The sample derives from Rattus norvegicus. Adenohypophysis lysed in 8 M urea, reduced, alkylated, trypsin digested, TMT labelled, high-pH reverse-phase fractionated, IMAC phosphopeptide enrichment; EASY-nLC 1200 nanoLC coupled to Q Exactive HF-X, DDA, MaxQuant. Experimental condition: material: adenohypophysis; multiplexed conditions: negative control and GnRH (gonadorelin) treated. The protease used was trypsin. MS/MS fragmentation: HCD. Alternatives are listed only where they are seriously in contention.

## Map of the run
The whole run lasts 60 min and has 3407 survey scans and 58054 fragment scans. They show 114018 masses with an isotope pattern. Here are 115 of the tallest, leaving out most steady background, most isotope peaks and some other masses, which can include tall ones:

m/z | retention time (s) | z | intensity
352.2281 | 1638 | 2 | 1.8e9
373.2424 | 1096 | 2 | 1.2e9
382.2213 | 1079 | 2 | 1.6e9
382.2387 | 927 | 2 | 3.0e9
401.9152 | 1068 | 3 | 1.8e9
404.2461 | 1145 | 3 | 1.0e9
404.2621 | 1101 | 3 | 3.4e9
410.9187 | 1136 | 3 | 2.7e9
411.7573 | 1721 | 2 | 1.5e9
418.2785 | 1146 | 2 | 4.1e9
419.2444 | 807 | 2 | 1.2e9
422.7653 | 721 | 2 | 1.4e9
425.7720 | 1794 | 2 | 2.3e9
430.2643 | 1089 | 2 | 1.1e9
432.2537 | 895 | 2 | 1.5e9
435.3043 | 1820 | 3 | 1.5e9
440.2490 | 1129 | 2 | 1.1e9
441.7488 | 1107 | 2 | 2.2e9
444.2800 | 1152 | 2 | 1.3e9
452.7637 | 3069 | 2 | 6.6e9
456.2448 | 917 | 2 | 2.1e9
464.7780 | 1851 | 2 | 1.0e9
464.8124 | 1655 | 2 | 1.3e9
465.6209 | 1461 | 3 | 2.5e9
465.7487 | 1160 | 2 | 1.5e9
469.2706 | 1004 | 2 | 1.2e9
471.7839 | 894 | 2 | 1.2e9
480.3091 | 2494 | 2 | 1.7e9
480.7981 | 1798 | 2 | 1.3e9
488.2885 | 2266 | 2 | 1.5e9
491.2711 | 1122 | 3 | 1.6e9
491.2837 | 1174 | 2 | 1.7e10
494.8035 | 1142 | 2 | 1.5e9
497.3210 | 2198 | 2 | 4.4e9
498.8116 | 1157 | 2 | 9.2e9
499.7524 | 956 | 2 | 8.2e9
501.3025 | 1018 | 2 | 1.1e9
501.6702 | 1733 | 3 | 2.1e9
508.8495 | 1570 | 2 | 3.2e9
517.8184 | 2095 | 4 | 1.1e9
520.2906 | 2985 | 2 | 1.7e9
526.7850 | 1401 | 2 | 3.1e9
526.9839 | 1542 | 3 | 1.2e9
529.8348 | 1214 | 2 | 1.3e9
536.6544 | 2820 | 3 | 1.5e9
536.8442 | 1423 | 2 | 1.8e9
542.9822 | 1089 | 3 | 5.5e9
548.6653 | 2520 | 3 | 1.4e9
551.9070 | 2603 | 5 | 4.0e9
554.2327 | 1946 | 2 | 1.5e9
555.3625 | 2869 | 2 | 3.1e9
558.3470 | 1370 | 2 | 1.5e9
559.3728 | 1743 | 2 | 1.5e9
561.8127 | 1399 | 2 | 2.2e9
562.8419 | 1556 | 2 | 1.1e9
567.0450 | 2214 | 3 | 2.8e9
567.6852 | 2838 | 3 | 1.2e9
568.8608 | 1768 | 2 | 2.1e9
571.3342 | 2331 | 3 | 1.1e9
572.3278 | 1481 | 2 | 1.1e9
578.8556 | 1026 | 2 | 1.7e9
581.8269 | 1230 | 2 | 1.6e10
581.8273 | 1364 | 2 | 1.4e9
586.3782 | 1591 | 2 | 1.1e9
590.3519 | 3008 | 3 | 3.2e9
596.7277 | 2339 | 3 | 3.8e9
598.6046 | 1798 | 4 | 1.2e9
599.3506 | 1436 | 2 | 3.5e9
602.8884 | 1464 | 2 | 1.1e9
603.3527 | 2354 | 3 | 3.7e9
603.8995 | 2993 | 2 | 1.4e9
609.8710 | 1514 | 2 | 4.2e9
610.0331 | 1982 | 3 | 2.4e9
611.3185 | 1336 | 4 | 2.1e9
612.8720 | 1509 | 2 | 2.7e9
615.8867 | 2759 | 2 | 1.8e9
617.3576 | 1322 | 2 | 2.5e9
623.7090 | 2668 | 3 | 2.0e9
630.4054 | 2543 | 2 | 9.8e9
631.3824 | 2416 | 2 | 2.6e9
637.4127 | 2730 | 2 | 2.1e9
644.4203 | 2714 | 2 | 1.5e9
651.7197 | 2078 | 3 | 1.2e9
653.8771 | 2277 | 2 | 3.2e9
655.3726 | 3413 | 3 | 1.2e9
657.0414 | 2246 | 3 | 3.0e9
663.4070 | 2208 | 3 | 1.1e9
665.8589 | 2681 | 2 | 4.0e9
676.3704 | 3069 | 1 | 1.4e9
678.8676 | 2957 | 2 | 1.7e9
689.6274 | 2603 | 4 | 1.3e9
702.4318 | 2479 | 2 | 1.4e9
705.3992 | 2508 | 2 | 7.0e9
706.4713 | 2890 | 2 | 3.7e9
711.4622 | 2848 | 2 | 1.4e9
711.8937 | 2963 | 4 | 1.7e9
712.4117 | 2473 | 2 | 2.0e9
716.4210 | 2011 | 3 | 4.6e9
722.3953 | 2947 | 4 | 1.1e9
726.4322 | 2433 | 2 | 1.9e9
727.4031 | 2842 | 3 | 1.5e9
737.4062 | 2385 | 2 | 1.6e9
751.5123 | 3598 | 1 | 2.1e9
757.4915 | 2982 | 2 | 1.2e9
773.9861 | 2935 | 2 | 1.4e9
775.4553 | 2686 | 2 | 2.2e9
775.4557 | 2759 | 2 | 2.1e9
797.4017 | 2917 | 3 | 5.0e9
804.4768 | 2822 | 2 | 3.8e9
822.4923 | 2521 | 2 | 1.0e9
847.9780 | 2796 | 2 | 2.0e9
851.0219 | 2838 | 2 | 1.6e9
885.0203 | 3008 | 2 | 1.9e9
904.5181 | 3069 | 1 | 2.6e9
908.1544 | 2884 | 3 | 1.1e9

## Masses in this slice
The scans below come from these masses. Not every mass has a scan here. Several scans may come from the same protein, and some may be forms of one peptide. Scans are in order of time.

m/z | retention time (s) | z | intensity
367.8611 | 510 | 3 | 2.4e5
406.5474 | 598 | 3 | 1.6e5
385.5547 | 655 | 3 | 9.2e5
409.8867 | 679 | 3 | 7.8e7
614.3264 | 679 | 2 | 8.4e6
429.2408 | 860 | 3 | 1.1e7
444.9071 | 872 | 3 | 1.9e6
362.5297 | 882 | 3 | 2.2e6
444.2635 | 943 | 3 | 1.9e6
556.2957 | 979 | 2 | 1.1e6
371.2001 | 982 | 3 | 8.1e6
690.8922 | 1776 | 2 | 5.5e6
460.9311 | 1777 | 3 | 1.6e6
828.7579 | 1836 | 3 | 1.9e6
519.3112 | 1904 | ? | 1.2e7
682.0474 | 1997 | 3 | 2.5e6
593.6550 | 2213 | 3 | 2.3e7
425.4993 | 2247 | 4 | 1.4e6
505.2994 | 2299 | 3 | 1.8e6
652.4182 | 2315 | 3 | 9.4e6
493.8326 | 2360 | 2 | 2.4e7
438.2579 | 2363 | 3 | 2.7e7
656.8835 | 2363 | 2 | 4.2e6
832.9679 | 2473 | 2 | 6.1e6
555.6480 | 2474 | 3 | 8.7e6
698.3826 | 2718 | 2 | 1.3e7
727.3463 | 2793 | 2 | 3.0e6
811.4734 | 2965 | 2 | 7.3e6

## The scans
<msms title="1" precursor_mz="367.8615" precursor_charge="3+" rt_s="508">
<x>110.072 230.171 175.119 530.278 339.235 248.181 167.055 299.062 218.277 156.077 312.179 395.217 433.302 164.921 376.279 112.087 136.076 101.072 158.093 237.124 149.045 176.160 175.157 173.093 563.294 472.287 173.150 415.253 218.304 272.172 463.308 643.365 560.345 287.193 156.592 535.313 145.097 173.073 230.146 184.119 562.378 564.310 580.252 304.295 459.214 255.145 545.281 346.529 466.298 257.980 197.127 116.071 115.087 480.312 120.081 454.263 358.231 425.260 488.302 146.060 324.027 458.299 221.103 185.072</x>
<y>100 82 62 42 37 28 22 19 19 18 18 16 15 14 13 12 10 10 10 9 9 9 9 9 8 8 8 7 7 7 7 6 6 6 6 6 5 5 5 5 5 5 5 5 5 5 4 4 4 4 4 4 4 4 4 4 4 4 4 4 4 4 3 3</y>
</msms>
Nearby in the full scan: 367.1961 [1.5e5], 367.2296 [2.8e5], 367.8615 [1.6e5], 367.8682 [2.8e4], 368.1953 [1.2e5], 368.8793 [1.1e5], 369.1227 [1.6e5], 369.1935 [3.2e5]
Peak identities:
* 175.12 = y1
* 312.18 = y2
* 156.59 = y2^2
* 459.21 = y3
* 358.23 = b2
* 415.25 = b3
* 530.28 = b4
* 643.37 = b5
* 158.09 = y1-NH3
* 395.22 = y3-CH4SO
* 346.53 = precursor-CH4SO^3
* 110.07 = H immonium
* 112.09 = R-NH3 immonium
* 230.17 = tag ion
Leading candidate: (+229.16)-AGGDLM(+15.99)HR
Chance of being right: 99%

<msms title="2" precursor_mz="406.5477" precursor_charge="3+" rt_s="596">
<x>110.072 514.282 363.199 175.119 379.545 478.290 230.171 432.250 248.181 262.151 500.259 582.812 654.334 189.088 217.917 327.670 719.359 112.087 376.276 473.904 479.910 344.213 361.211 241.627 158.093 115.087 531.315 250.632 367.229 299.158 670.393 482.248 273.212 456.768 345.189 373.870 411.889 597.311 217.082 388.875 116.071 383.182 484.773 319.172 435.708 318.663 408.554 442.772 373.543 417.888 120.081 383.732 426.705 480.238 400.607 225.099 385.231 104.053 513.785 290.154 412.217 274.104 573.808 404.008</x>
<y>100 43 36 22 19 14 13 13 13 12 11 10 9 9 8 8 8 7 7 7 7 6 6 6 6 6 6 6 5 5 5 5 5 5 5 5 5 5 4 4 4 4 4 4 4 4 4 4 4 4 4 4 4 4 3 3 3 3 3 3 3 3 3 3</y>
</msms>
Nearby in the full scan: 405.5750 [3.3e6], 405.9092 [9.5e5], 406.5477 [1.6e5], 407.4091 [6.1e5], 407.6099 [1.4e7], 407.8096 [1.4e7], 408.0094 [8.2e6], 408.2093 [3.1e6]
Peak identities: nothing assigned
Leading candidate: unidentified

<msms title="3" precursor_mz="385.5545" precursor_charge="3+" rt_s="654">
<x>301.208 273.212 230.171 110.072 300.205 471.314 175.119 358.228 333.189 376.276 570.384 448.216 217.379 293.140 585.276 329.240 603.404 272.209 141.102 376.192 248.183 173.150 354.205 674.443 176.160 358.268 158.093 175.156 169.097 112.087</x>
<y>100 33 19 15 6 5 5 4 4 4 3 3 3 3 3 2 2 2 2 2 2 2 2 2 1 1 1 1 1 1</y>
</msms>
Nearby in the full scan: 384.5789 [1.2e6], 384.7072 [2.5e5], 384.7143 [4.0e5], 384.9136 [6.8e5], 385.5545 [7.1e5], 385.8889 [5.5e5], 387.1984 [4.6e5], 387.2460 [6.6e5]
Peak identities:
* 175.12 = y1
* 333.19 = y3
* 448.22 = y4
* 585.28 = y5
* 293.14 = y5^2
* 358.23 = b1
* 471.31 = b2
* 570.38 = b3
* 158.09 = y1-NH3
* 110.07 = H immonium
* 112.09 = R-NH3 immonium
* 230.17 = tag ion
Leading candidate: (+229.16)-QLVHDGTR
Chance of being right: 95%

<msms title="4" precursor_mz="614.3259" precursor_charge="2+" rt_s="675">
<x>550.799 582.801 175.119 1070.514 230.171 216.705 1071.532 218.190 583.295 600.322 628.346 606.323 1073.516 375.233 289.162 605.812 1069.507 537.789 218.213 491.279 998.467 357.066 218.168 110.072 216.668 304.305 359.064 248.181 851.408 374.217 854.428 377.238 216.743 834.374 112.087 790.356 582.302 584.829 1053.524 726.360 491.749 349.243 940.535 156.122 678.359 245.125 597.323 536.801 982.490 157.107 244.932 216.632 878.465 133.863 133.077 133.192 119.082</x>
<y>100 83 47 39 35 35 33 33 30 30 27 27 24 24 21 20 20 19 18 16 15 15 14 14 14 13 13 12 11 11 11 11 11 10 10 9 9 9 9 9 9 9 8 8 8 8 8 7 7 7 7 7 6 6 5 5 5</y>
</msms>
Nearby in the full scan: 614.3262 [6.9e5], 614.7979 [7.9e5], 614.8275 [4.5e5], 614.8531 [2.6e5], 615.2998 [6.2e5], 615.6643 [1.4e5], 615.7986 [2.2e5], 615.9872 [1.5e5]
Peak identities:
* 175.12 = y1
* 374.22 = y3
* 851.41 = y7
* 377.24 = b1
* 491.28 = b2
* 628.35 = b3
* 854.43 = b5
* 982.49 = b6
* 491.75 = b6^2
* 1053.52 = b7
* 157.11 = y1-H2O
* 582.30 = y5-H2O
* 834.37 = y7-NH3
* 349.24 = a1
* 605.81 = precursor-NH3^2
* 110.07 = H immonium
* 112.09 = R-NH3 immonium
* 230.17 = tag ion
Leading candidate: (+229.16)-FNHPEQAR
Chance of being right: 99%

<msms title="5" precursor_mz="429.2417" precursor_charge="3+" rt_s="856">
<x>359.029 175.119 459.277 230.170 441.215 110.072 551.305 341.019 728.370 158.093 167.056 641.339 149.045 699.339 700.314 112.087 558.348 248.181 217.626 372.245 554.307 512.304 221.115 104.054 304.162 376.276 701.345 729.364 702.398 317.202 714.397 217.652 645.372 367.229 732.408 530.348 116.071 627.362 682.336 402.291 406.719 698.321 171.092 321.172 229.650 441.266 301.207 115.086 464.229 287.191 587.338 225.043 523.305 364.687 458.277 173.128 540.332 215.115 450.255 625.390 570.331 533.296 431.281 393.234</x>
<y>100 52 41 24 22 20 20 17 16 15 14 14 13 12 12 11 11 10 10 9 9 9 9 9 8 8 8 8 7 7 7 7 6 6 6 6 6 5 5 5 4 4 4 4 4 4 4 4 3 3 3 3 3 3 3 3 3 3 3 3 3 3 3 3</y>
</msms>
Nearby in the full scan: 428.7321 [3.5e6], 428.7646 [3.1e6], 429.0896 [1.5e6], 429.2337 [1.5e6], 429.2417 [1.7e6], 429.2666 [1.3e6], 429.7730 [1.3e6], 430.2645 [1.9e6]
Peak identities:
* 175.12 = y1
* 304.16 = y2
* 441.22 = y3
* 221.12 = y3^2
* 554.31 = y4
* 641.34 = y5
* 321.17 = y5^2
* 728.37 = y6
* 364.69 = y6^2
* 301.21 = b1
* 372.25 = b2
* 459.28 = b3
* 558.35 = b4
* 645.37 = b5
* 732.41 = b6
* 158.09 = y1-NH3
* 441.27 = b3-H2O
* 540.33 = b4-H2O
* 627.36 = b5-H2O
* 714.40 = b6-H2O
* 431.28 = a3
* 530.35 = a4
* 110.07 = H immonium
* 112.09 = R-NH3 immonium
* 230.17 = tag ion
Leading candidate: (+229.16)-AASVSSLHER
Chance of being right: 99%

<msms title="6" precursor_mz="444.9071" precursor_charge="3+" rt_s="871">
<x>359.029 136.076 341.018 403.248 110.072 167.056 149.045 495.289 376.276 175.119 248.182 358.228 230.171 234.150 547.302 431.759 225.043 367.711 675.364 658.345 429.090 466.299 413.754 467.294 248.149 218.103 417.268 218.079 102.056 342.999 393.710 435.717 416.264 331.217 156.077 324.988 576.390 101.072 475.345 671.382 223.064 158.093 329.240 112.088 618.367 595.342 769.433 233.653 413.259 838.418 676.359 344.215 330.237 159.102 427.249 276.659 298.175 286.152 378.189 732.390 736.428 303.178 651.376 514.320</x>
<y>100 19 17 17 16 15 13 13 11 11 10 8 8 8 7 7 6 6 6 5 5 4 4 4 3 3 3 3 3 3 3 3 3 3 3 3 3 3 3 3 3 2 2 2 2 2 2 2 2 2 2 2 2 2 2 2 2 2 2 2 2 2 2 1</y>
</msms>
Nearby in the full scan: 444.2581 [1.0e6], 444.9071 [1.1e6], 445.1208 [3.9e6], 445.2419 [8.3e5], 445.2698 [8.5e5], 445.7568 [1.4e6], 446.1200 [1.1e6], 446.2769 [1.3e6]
Peak identities:
* 175.12 = y1
* 303.18 = y2
* 416.26 = y3
* 547.30 = y4
* 675.36 = y5
* 838.42 = y6
* 358.23 = b1
* 495.29 = b2
* 248.15 = b2^2
* 658.35 = b3
* 393.71 = b4^2
* 158.09 = y1-NH3
* 286.15 = y2-NH3
* 330.24 = a1
* 467.29 = a2
* 101.07 = Q immonium
* 110.07 = H immonium
* 112.09 = R-NH3 immonium
* 136.08 = Y immonium
* 230.17 = tag ion
Leading candidate: (+229.16)-QHYQMIQR
Chance of being right: 99%

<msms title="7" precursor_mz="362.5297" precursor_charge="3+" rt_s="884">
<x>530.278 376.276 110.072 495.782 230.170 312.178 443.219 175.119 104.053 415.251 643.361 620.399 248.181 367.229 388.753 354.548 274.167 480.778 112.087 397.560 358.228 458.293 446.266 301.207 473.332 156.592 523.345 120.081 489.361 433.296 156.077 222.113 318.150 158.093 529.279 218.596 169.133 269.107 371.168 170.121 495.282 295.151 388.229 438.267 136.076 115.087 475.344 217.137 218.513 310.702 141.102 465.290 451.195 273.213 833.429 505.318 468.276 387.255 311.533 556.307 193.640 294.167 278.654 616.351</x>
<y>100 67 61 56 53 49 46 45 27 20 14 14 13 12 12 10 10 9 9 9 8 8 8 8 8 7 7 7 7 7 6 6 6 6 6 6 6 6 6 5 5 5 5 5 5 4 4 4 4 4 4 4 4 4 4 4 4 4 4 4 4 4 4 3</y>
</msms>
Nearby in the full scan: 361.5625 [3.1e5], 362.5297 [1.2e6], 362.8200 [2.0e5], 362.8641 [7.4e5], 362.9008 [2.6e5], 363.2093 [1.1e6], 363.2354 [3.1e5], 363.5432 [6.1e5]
Compared with scan 1, the neutral mass is about 16.00 Da lighter. The peaks in common include scan 1's b2, b3, b4, b5, y1, y2 and y2^2. Moved by the same mass: scan 1's y3 to 443.22.
Peak identities:
* 175.12 = y1
* 312.18 = y2
* 156.59 = y2^2
* 443.22 = y3
* 222.11 = y3^2
* 556.31 = y4
* 278.65 = y4^2
* 301.21 = b1
* 358.23 = b2
* 415.25 = b3
* 530.28 = b4
* 643.36 = b5
* 158.09 = y1-NH3
* 294.17 = y2-H2O
* 295.15 = y2-NH3
* 273.21 = a1
* 387.26 = a3
* 269.11 = internal-MH
* 104.05 = M immonium
* 110.07 = H immonium
* 112.09 = R-NH3 immonium
* 230.17 = tag ion
Leading candidate: (+229.16)-AGGDLMHR
Chance of being right: 99%

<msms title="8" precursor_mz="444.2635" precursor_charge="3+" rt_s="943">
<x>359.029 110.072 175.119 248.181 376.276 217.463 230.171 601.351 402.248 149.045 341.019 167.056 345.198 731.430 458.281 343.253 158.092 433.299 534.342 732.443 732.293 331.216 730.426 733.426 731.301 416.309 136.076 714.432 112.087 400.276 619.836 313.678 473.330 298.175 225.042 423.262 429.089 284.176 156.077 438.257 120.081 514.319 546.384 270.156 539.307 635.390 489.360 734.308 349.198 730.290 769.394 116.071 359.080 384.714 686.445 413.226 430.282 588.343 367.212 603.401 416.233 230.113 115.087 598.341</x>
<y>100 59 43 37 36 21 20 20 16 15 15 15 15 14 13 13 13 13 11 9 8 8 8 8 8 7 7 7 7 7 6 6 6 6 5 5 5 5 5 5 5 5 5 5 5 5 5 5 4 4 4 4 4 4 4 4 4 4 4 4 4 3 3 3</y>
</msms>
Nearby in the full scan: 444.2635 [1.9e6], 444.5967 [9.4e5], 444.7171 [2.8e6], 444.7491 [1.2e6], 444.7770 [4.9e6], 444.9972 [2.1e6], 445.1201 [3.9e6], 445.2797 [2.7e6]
Peak identities:
* 376.28 = y1
* 433.30 = y2
* 534.34 = y3
* 635.39 = y4
* 345.20 = b1
* 458.28 = b2
* 298.18 = b3^2
* 430.28 = a2
* 438.26 = precursor-H2O^3
* 110.07 = H immonium
* 230.17 = tag ion
Leading candidate: (+229.16)-DIHTTTGK(+229.16)
Chance of being right: 99%

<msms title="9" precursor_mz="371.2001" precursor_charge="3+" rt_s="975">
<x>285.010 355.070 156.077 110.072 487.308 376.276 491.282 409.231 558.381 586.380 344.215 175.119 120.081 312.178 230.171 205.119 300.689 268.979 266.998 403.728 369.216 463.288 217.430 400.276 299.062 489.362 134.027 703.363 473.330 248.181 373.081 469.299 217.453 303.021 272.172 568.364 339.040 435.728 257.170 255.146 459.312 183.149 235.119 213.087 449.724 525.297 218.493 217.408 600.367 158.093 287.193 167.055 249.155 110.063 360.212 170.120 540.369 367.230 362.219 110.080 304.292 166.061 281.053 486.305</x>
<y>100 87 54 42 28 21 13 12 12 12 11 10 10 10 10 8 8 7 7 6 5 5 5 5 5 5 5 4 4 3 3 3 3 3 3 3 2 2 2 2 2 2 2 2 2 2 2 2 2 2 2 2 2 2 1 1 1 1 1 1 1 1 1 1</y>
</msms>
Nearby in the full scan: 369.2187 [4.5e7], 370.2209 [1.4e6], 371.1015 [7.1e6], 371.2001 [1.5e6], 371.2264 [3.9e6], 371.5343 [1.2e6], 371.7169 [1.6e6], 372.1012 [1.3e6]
Peak identities:
* 175.12 = y1
* 312.18 = y2
* 409.23 = y3
* 205.12 = y3^2
* 344.22 = b1
* 491.28 = b2
* 703.36 = b4
* 158.09 = y1-NH3
* 463.29 = a2
* 110.07 = H immonium
* 120.08 = F immonium
* 230.17 = tag ion
Leading candidate: (+229.16)-NFPDPHR
Chance of being right: 95%

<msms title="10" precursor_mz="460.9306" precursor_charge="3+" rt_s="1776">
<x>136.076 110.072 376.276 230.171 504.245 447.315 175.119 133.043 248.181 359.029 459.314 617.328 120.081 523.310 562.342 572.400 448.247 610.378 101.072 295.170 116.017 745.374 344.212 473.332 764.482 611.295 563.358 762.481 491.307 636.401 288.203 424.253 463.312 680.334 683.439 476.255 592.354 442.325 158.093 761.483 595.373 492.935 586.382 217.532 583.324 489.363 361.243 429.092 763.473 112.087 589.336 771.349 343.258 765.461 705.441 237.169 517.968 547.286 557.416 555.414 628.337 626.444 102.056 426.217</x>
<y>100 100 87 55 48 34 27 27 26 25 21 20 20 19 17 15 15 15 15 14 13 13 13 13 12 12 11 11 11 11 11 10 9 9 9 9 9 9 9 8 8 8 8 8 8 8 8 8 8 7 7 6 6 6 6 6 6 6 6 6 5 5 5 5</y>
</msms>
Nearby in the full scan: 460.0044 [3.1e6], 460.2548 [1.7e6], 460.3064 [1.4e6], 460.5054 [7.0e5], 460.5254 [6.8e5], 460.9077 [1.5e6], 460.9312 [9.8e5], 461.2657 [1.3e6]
Peak identities:
* 376.28 = y1
* 523.31 = y2
* 636.40 = y3
* 344.21 = b1
* 504.25 = b2
* 617.33 = b3
* 459.31 = y2-CH4SO
* 572.40 = y3-CH4SO
* 476.26 = a2
* 589.34 = a3
* 101.07 = Q immonium
* 133.04 = C(cam) immonium
* 230.17 = tag ion
Leading candidate: (+229.16)-NC(+57.02)IQLM(+15.99)K(+229.16)
Chance of being right: 99%

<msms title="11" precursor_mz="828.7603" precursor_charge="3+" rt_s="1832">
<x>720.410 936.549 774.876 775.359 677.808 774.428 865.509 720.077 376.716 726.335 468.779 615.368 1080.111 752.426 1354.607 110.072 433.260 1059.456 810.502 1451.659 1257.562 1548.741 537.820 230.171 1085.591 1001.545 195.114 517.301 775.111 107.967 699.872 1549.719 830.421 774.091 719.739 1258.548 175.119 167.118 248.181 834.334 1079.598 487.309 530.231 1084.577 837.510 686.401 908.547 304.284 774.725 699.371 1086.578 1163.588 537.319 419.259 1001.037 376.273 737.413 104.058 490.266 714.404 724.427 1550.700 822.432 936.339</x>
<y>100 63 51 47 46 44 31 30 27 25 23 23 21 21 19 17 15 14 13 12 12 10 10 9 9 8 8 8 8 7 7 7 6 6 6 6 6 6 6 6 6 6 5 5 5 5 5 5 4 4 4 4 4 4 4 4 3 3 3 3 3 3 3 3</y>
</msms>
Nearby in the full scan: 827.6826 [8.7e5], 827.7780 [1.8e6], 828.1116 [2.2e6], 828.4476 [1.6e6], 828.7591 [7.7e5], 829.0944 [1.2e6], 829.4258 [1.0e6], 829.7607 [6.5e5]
Peak identities:
* 175.12 = y1
* 834.33 = y7
* 1059.46 = y10
* 530.23 = y10^2
* 1257.56 = y12
* 1354.61 = y13
* 677.81 = y13^2
* 1451.66 = y14
* 726.34 = y14^2
* 487.31 = b3
* 615.37 = b4
* 752.43 = b5
* 376.72 = b5^2
* 865.51 = b6
* 433.26 = b6^2
* 936.55 = b7
* 468.78 = b7^2
* 517.30 = b8^2
* 724.43 = a5
* 167.12 = internal-PP-CO
* 195.11 = internal-PP
* 490.27 = internal-PPPPT
* 110.07 = H immonium
* 230.17 = tag ion
Leading candidate: (+229.16)-SGLQHLAPPPPTPGAPC(+57.02)GESER
Chance of being right: 99%

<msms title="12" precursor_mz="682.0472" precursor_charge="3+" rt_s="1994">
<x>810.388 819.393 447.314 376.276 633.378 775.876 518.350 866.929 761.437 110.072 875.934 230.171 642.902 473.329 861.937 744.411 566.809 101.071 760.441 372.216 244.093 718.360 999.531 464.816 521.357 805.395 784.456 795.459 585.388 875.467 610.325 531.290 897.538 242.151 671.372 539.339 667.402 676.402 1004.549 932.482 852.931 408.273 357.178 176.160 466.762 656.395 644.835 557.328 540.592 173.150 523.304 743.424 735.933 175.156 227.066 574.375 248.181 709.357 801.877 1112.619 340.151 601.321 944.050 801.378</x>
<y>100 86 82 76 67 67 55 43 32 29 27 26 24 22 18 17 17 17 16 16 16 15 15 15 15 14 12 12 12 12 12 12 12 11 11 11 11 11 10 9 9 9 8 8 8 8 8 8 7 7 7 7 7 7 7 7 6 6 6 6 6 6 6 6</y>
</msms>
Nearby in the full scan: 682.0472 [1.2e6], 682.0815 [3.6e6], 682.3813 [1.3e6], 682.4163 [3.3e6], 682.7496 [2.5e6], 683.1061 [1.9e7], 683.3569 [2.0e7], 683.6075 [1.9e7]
Peak identities:
* 376.28 = y1
* 539.34 = y2
* 667.40 = y3
* 795.46 = y4
* 466.76 = y5^2
* 523.30 = y6^2
* 656.40 = b4
* 999.53 = b7
* 1112.62 = b8
* 101.07 = Q immonium
* 110.07 = H immonium
* 230.17 = tag ion
Leading candidate: (+229.16)-NLAQLN(+0.98)DIHQQYK(+229.16)
Chance of being right: 85%

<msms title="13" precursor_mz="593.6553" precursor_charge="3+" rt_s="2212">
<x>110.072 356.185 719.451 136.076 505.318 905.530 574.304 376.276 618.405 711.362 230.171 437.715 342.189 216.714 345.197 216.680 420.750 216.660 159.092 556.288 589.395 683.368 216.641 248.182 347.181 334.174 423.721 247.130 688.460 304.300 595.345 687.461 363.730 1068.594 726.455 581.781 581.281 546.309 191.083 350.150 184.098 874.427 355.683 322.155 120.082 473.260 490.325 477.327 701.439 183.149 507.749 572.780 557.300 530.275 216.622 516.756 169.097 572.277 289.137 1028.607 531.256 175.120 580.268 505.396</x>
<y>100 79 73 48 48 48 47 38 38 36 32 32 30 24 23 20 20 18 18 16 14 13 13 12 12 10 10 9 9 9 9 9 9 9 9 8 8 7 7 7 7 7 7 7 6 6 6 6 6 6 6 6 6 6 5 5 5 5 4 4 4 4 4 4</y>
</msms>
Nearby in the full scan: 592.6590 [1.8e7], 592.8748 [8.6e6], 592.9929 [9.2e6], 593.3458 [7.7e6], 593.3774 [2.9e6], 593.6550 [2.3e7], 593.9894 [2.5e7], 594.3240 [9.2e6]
Peak identities:
* 376.28 = y1
* 505.32 = y2
* 618.41 = y3
* 719.45 = y4
* 905.53 = y5
* 1068.59 = y6
* 345.20 = b1
* 473.26 = b3
* 574.30 = b4
* 711.36 = b5
* 356.19 = b5^2
* 874.43 = b6
* 437.72 = b6^2
* 581.28 = b8^2
* 701.44 = y4-H2O
* 556.29 = b4-H2O
* 347.18 = b5-H2O^2
* 572.28 = b8-H2O^2
* 546.31 = a4
* 683.37 = a5
* 322.16 = internal-YW-CO
* 350.15 = internal-YW
* 110.07 = H immonium
* 136.08 = Y immonium
* 159.09 = W immonium
* 230.17 = tag ion
* 572.78 = b8-H2O^2 isotope
* 581.78 = b8^2 isotope
Leading candidate: (+229.16)-N(+0.98)GATHYWTLEK(+229.16)
Chance of being right: 99%

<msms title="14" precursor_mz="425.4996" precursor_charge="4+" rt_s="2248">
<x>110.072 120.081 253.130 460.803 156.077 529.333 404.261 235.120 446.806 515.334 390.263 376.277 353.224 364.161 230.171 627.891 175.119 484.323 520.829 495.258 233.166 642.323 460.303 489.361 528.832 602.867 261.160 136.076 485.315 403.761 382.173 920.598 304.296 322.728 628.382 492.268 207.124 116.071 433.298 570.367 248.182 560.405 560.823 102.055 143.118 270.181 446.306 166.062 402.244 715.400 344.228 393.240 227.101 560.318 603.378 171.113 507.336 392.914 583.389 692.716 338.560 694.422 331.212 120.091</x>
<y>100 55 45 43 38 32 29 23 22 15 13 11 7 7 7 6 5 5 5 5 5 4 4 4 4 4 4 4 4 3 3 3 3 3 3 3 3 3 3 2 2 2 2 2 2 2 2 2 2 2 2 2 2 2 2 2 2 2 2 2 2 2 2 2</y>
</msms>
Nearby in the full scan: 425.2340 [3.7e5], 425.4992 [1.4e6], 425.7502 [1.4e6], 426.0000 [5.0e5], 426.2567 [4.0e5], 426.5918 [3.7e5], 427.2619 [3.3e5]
Peak identities:
* 156.08 = y1
* 253.13 = y2
* 382.17 = y3
* 495.26 = y4
* 642.32 = y5
* 322.73 = b2^2
* 404.26 = b3^2
* 920.60 = b4
* 460.80 = b4^2
* 529.33 = b5^2
* 353.22 = b5^3
* 602.87 = b6^2
* 402.24 = b6^3
* 235.12 = y2-H2O
* 364.16 = y3-H2O
* 227.10 = internal-EP
* 233.17 = internal-FL-CO
* 261.16 = internal-FL
* 102.06 = E immonium
* 110.07 = H immonium
* 120.08 = F immonium
* 136.08 = Y immonium
* 230.17 = tag ion
Leading candidate: (+229.16)-K(+229.16)GYLHFLEPH
Chance of being right: 99%

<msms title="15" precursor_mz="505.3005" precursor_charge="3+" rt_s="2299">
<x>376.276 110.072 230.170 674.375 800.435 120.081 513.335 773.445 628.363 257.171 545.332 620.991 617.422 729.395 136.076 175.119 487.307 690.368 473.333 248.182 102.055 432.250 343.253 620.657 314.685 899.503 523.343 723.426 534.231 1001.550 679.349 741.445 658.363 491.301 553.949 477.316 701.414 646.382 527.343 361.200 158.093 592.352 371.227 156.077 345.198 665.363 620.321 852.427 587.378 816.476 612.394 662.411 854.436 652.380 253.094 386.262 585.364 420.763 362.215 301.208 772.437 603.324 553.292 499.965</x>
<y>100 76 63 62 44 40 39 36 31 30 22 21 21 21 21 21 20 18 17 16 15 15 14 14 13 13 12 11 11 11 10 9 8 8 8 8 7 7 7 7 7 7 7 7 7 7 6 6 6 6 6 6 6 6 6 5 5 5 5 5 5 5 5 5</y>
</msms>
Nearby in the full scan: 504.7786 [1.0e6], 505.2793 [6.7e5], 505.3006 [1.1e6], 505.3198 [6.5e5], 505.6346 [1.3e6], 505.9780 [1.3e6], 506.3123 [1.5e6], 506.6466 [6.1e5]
Peak identities:
* 376.28 = y1
* 513.34 = y2
* 257.17 = y2^2
* 628.36 = y3
* 314.69 = y3^2
* 741.45 = y4
* 371.23 = y4^2
* 420.76 = y5^2
* 301.21 = b1
* 432.25 = b2
* 545.33 = b3
* 674.38 = b4
* 773.45 = b5
* 1001.55 = b7
* 646.38 = a4
* 253.09 = internal-N(+0.98)H
* 102.06 = E immonium
* 110.07 = H immonium
* 230.17 = tag ion
Leading candidate: (+229.16)-AMIEVIN(+0.98)HK(+229.16)
Chance of being right: 99%

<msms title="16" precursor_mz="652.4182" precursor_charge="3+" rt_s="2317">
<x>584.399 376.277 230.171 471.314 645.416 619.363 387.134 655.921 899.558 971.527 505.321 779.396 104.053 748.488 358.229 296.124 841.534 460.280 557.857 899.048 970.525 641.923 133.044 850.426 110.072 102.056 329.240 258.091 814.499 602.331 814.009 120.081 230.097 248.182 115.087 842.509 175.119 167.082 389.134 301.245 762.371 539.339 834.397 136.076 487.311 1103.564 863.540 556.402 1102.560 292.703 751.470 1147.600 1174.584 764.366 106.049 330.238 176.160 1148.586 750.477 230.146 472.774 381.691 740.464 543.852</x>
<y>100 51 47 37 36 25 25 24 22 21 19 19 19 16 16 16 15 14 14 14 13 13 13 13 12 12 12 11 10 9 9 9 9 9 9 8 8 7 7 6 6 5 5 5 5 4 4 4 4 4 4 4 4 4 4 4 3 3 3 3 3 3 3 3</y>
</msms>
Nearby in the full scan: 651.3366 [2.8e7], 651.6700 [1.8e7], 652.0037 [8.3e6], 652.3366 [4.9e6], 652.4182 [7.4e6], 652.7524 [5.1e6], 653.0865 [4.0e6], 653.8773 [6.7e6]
Peak identities:
* 376.28 = y1
* 645.42 = y4
* 841.53 = y6
* 748.49 = y10^2
* 814.01 = y11^2
* 329.24 = b1
* 460.28 = b2
* 557.86 = b6^2
* 655.92 = b8^2
* 301.25 = a1
* 104.05 = M immonium
* 230.17 = tag ion
Leading candidate: (+229.16)-VMPLSK(+229.16)PVPATK(+229.16)
Chance of being right: 90%
Likely co-fragmented peptide: (+229.16)-QLLPC(+57.02)EMAC(+57.02)NEK(+229.16), charge 3, m/z 651.00; its peaks: b2 471.31, y2 505.32, b3 584.40, y3 619.36, y4 779.40, y5 850.43, b6 970.53

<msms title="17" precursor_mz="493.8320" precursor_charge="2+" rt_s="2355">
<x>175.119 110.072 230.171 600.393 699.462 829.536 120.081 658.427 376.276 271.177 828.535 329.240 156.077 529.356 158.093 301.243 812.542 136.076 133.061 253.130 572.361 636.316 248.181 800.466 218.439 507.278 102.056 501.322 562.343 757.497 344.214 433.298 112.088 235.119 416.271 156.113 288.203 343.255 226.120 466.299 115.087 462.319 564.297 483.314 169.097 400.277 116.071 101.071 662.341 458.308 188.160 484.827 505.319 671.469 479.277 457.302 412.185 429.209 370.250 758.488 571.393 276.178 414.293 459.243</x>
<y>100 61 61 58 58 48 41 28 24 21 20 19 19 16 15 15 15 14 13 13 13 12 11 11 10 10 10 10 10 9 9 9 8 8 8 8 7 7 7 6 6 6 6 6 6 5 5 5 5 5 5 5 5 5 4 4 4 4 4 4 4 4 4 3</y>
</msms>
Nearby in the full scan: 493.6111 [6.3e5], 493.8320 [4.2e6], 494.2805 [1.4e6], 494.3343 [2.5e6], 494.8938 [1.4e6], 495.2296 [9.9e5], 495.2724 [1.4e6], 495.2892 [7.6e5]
Peak identities:
* 175.12 = y1
* 288.20 = y2
* 458.31 = y4
* 571.39 = y5
* 658.43 = y6
* 329.24 = b1
* 416.27 = b2
* 529.36 = b3
* 600.39 = b4
* 699.46 = b5
* 812.54 = b6
* 158.09 = y1-NH3
* 271.18 = y2-NH3
* 370.25 = y3-NH3
* 301.24 = a1
* 671.47 = a5
* 484.83 = precursor-H2O^2
* 112.09 = R-NH3 immonium
* 230.17 = tag ion
Leading candidate: (+229.16)-VSIAVLR
Chance of being right: 99%

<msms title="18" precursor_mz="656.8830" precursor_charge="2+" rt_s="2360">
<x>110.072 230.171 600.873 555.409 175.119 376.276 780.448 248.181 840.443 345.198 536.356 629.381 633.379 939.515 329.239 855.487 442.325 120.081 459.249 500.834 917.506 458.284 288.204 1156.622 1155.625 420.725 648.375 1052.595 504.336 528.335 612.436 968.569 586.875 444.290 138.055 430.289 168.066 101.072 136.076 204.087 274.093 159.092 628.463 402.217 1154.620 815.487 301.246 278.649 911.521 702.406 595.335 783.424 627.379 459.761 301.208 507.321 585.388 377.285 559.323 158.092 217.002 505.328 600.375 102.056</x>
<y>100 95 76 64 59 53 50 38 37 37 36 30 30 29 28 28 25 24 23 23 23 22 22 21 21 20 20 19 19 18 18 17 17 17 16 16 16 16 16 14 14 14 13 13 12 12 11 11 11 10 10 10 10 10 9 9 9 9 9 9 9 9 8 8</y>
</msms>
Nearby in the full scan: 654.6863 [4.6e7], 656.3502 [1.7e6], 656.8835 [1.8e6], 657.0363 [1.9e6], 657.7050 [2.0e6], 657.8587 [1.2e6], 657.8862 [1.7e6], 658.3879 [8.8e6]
Peak identities:
* 175.12 = y1
* 855.49 = y7
* 968.57 = y8
* 345.20 = b1
* 458.28 = b2
* 702.41 = b4
* 815.49 = b5
* 158.09 = y1-NH3
* 430.29 = a2
* 648.38 = precursor-NH3^2
* 110.07 = H immonium
* 120.08 = F immonium
* 230.17 = tag ion
Leading candidate: (+229.16)-DLPFIVSHR
Chance of being right: 99%
Likely co-fragmented peptide: (+229.16)-GDGPVQGVIHFEQK(+229.16), charge 3, m/z 657.04; its peaks: y1 376.28, b2 402.22, y2 504.34, y3 633.38, y4 780.45, b6 783.42, b7 840.44, y5 917.51, b8 939.52, b9 1052.60

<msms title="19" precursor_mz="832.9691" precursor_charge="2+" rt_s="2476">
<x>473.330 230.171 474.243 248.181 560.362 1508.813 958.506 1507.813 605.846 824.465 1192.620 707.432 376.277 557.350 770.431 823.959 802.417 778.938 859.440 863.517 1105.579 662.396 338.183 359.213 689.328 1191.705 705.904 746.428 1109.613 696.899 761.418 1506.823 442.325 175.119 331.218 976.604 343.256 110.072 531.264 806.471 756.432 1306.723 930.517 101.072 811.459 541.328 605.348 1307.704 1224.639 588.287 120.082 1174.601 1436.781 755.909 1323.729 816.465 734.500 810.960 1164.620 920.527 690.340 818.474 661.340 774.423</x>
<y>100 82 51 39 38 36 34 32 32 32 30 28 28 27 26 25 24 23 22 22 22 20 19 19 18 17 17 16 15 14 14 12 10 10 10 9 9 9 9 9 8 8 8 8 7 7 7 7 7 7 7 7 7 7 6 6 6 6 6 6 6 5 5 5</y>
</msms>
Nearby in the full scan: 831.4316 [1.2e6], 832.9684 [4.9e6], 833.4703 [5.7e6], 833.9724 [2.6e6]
Peak identities:
* 376.28 = y1
* 473.33 = y2
* 560.36 = y3
* 707.43 = y4
* 863.52 = y6
* 976.60 = y7
* 1191.71 = y10
* 1306.72 = y11
* 359.21 = b1
* 474.24 = b2
* 531.26 = b3
* 588.29 = b4
* 689.33 = b5
* 802.42 = b6
* 859.44 = b7
* 958.51 = b8
* 1105.58 = b9
* 1192.62 = b10
* 1174.60 = b10-H2O
* 331.22 = a1
* 661.34 = a5
* 774.42 = a6
* 930.52 = a8
* 1164.62 = a10
* 823.96 = precursor-H2O^2
* 824.47 = precursor-NH3^2
* 120.08 = F immonium
* 230.17 = tag ion
Leading candidate: (+229.16)-EDGGTLGVFSPK(+229.16)
Chance of being right: 99%

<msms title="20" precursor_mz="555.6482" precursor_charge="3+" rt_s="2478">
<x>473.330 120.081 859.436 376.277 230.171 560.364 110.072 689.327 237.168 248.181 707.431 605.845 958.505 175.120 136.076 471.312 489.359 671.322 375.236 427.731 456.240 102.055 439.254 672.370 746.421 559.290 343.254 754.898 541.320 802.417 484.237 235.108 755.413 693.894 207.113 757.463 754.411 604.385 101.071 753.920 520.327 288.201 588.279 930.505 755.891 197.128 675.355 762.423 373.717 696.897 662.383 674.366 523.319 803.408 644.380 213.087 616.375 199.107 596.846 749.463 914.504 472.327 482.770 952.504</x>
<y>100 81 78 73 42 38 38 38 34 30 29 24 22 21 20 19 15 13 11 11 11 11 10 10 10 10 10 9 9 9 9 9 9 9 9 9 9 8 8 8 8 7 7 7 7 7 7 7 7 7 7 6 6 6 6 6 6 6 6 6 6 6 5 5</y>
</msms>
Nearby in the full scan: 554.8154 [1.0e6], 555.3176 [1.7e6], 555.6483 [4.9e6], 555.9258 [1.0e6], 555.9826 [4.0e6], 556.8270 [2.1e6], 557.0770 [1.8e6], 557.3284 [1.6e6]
The same neutral mass as scan 19, in a different charge state and at about the same time. Shared peaks include scan 19's b5, b6, b7, b8, y1, y2, y3 and y4.
Peak identities:
* 376.28 = y1
* 473.33 = y2
* 237.17 = y2^2
* 560.36 = y3
* 707.43 = y4
* 588.28 = b4
* 689.33 = b5
* 802.42 = b6
* 859.44 = b7
* 958.51 = b8
* 671.32 = b5-H2O
* 930.51 = a8
* 207.11 = internal-FS-CO
* 235.11 = internal-FS
* 102.06 = E immonium
* 120.08 = F immonium
* 230.17 = tag ion
Leading candidate: (+229.16)-EDGGTLGVFSPK(+229.16)
Chance of being right: 99%

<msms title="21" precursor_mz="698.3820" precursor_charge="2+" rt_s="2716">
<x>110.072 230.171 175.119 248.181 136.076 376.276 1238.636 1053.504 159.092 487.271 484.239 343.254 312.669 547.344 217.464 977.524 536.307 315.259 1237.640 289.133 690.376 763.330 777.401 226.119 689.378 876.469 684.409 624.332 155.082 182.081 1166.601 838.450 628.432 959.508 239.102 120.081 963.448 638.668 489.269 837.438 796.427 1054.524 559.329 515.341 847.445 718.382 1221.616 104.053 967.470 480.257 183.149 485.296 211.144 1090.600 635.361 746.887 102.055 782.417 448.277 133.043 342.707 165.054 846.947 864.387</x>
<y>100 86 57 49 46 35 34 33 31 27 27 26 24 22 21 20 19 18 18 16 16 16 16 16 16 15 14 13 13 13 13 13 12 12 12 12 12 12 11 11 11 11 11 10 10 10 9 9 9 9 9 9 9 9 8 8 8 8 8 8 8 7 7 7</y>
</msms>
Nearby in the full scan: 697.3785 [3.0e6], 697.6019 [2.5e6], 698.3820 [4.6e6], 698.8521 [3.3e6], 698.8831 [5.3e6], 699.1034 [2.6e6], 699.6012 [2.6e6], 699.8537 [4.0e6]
Peak identities:
* 175.12 = y1
* 837.44 = y7
* 1053.50 = y9
* 343.25 = b1
* 559.33 = b3
* 690.38 = b4
* 777.40 = b5
* 876.47 = b6
* 977.52 = b7
* 1090.60 = b8
* 289.13 = y2-NH3
* 959.51 = b7-H2O
* 315.26 = a1
* 689.38 = precursor-H2O^2
* 102.06 = E immonium
* 104.05 = M immonium
* 230.17 = tag ion
Leading candidate: (+229.16)-LSEMSVTLMR
Chance of being right: 99%

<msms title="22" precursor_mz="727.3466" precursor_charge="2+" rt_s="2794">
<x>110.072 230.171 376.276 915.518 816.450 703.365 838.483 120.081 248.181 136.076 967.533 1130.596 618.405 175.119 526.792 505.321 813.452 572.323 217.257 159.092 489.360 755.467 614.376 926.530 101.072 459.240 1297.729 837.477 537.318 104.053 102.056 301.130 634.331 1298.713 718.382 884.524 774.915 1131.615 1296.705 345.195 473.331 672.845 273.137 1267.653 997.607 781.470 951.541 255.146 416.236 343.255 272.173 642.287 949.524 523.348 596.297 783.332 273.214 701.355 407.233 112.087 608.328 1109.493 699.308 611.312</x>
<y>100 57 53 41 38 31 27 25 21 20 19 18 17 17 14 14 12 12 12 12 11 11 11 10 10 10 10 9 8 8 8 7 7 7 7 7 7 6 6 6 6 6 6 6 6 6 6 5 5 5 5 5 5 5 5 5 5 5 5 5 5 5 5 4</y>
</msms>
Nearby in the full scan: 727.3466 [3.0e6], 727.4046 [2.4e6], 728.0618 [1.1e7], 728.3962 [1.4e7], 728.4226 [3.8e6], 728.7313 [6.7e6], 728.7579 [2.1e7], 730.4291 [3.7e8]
Peak identities:
* 175.12 = y1
* 1109.49 = y8
* 345.20 = b1
* 783.33 = b4
* 104.05 = M immonium
* 112.09 = R-NH3 immonium
* 120.08 = F immonium
* 136.08 = Y immonium
* 230.17 = tag ion
Leading candidate: (+229.16)-DFC(+57.02)MVFYSR
Chance of being right: 90%

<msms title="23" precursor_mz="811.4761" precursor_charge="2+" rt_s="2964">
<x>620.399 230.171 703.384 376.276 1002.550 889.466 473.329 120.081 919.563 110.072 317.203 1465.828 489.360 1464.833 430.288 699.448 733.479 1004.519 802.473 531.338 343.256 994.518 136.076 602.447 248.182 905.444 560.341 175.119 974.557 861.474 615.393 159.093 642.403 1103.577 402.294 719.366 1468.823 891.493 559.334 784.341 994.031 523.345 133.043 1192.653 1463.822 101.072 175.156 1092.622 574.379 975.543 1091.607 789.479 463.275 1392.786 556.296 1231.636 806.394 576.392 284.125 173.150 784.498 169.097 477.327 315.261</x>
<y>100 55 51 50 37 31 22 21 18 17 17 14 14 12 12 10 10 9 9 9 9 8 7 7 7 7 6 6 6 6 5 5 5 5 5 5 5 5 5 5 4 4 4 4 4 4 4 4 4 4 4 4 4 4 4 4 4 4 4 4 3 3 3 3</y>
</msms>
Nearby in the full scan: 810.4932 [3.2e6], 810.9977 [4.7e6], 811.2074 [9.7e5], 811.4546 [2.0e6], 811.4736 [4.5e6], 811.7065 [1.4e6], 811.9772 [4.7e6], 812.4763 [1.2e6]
Peak identities:
* 376.28 = y1
* 523.35 = y2
* 620.40 = y3
* 733.48 = y4
* 919.56 = y5
* 1091.61 = y7
* 1192.65 = y8
* 317.20 = b1
* 430.29 = b2
* 531.34 = b3
* 703.38 = b5
* 889.47 = b6
* 1002.55 = b7
* 402.29 = a2
* 861.47 = a6
* 974.56 = a7
* 802.47 = precursor-H2O^2
* 120.08 = F immonium
* 159.09 = W immonium
* 230.17 = tag ion
Leading candidate: (+229.16)-SLTGDWIPFK(+229.16)
Chance of being right: 99%

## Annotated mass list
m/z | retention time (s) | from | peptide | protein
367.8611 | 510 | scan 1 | (+229.16)-AGGDLM(+15.99)HR | Dgkz
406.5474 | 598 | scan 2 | no label | -
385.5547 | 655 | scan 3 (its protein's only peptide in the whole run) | (+229.16)-QLVHDGTR | Adamts3 (rests on one peptide)
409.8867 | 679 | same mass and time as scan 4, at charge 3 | (+229.16)-FNHPEQAR | Kif1a (or a close relative)
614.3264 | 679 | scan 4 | (+229.16)-FNHPEQAR | Kif1a (or a close relative)
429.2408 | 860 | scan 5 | (+229.16)-AASVSSLHER | Kif1a
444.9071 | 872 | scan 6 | (+229.16)-QHYQMIQR | Dgkz
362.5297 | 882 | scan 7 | (+229.16)-AGGDLMHR | Dgkz
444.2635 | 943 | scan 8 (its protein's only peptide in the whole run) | (+229.16)-DIHTTTGK(+229.16) | Ptdss1 (rests on one peptide)
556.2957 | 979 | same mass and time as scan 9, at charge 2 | (+229.16)-NFPDPHR | Tdrd7
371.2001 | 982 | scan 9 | (+229.16)-NFPDPHR | Tdrd7
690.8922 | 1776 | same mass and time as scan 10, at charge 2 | (+229.16)-NC(+57.02)IQLM(+15.99)K(+229.16) | Tpp2
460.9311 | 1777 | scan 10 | (+229.16)-NC(+57.02)IQLM(+15.99)K(+229.16) | Tpp2
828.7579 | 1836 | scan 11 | (+229.16)-SGLQHLAPPPPTPGAPC(+57.02)GESER | Dgkz
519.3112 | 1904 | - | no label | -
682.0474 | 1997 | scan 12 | (+229.16)-NLAQLN(+0.98)DIHQQYK(+229.16) | Ccdc134
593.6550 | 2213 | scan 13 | (+229.16)-N(+0.98)GATHYWTLEK(+229.16) | Kif1a
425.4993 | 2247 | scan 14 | (+229.16)-K(+229.16)GYLHFLEPH | Kif1a
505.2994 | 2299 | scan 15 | (+229.16)-AMIEVIN(+0.98)HK(+229.16) | Tpp2
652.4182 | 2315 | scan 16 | (+229.16)-VMPLSK(+229.16)PVPATK(+229.16) | Kif1a
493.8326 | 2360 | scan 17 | (+229.16)-VSIAVLR | Map2k2
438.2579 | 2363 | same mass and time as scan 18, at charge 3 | (+229.16)-DLPFIVSHR | Tpp2
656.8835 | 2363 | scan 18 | (+229.16)-DLPFIVSHR | Tpp2
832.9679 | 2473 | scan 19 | (+229.16)-EDGGTLGVFSPK(+229.16) | Kif1a (or a close relative)
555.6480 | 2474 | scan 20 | (+229.16)-EDGGTLGVFSPK(+229.16) | Kif1a (or a close relative)
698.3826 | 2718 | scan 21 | (+229.16)-LSEMSVTLMR | Kif1a
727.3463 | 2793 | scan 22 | (+229.16)-DFC(+57.02)MVFYSR | Kif1a
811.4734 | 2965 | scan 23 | (+229.16)-SLTGDWIPFK(+229.16) | Tdrd7

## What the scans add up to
- Scans 1, 6, 7 and 11: 3 peptides of Diacylglycerol kinase zeta (Dgkz, O08560). These scans cover residues 60-81, 813-820 and 915-922 of its 929 residues.
- Scans 4, 5, 13, 14, 16, 19, 20, 21 and 22: 8 peptides of Kinesin-like protein KIF1A (Kif1a, F1M4A4). These scans cover residues 423-432, 487-498, 603-610, 803-813, 1114-1125, 1303-1311, 1498-1507 and 1596-1605 of its 1707 residues. 2 of the peptides could also come from a close relative.
- Scans 9 and 23: 2 peptides of Tudor domain-containing protein 7 (Tdrd7, Q9R1R4). These scans cover residues 33-42 and 839-845 of its 1113 residues.
- Scans 10, 15 and 18: 3 peptides of Tripeptidyl-peptidase 2 (Tpp2, Q64560). These scans cover residues 313-321, 905-913 and 1217-1223 of its 1249 residues.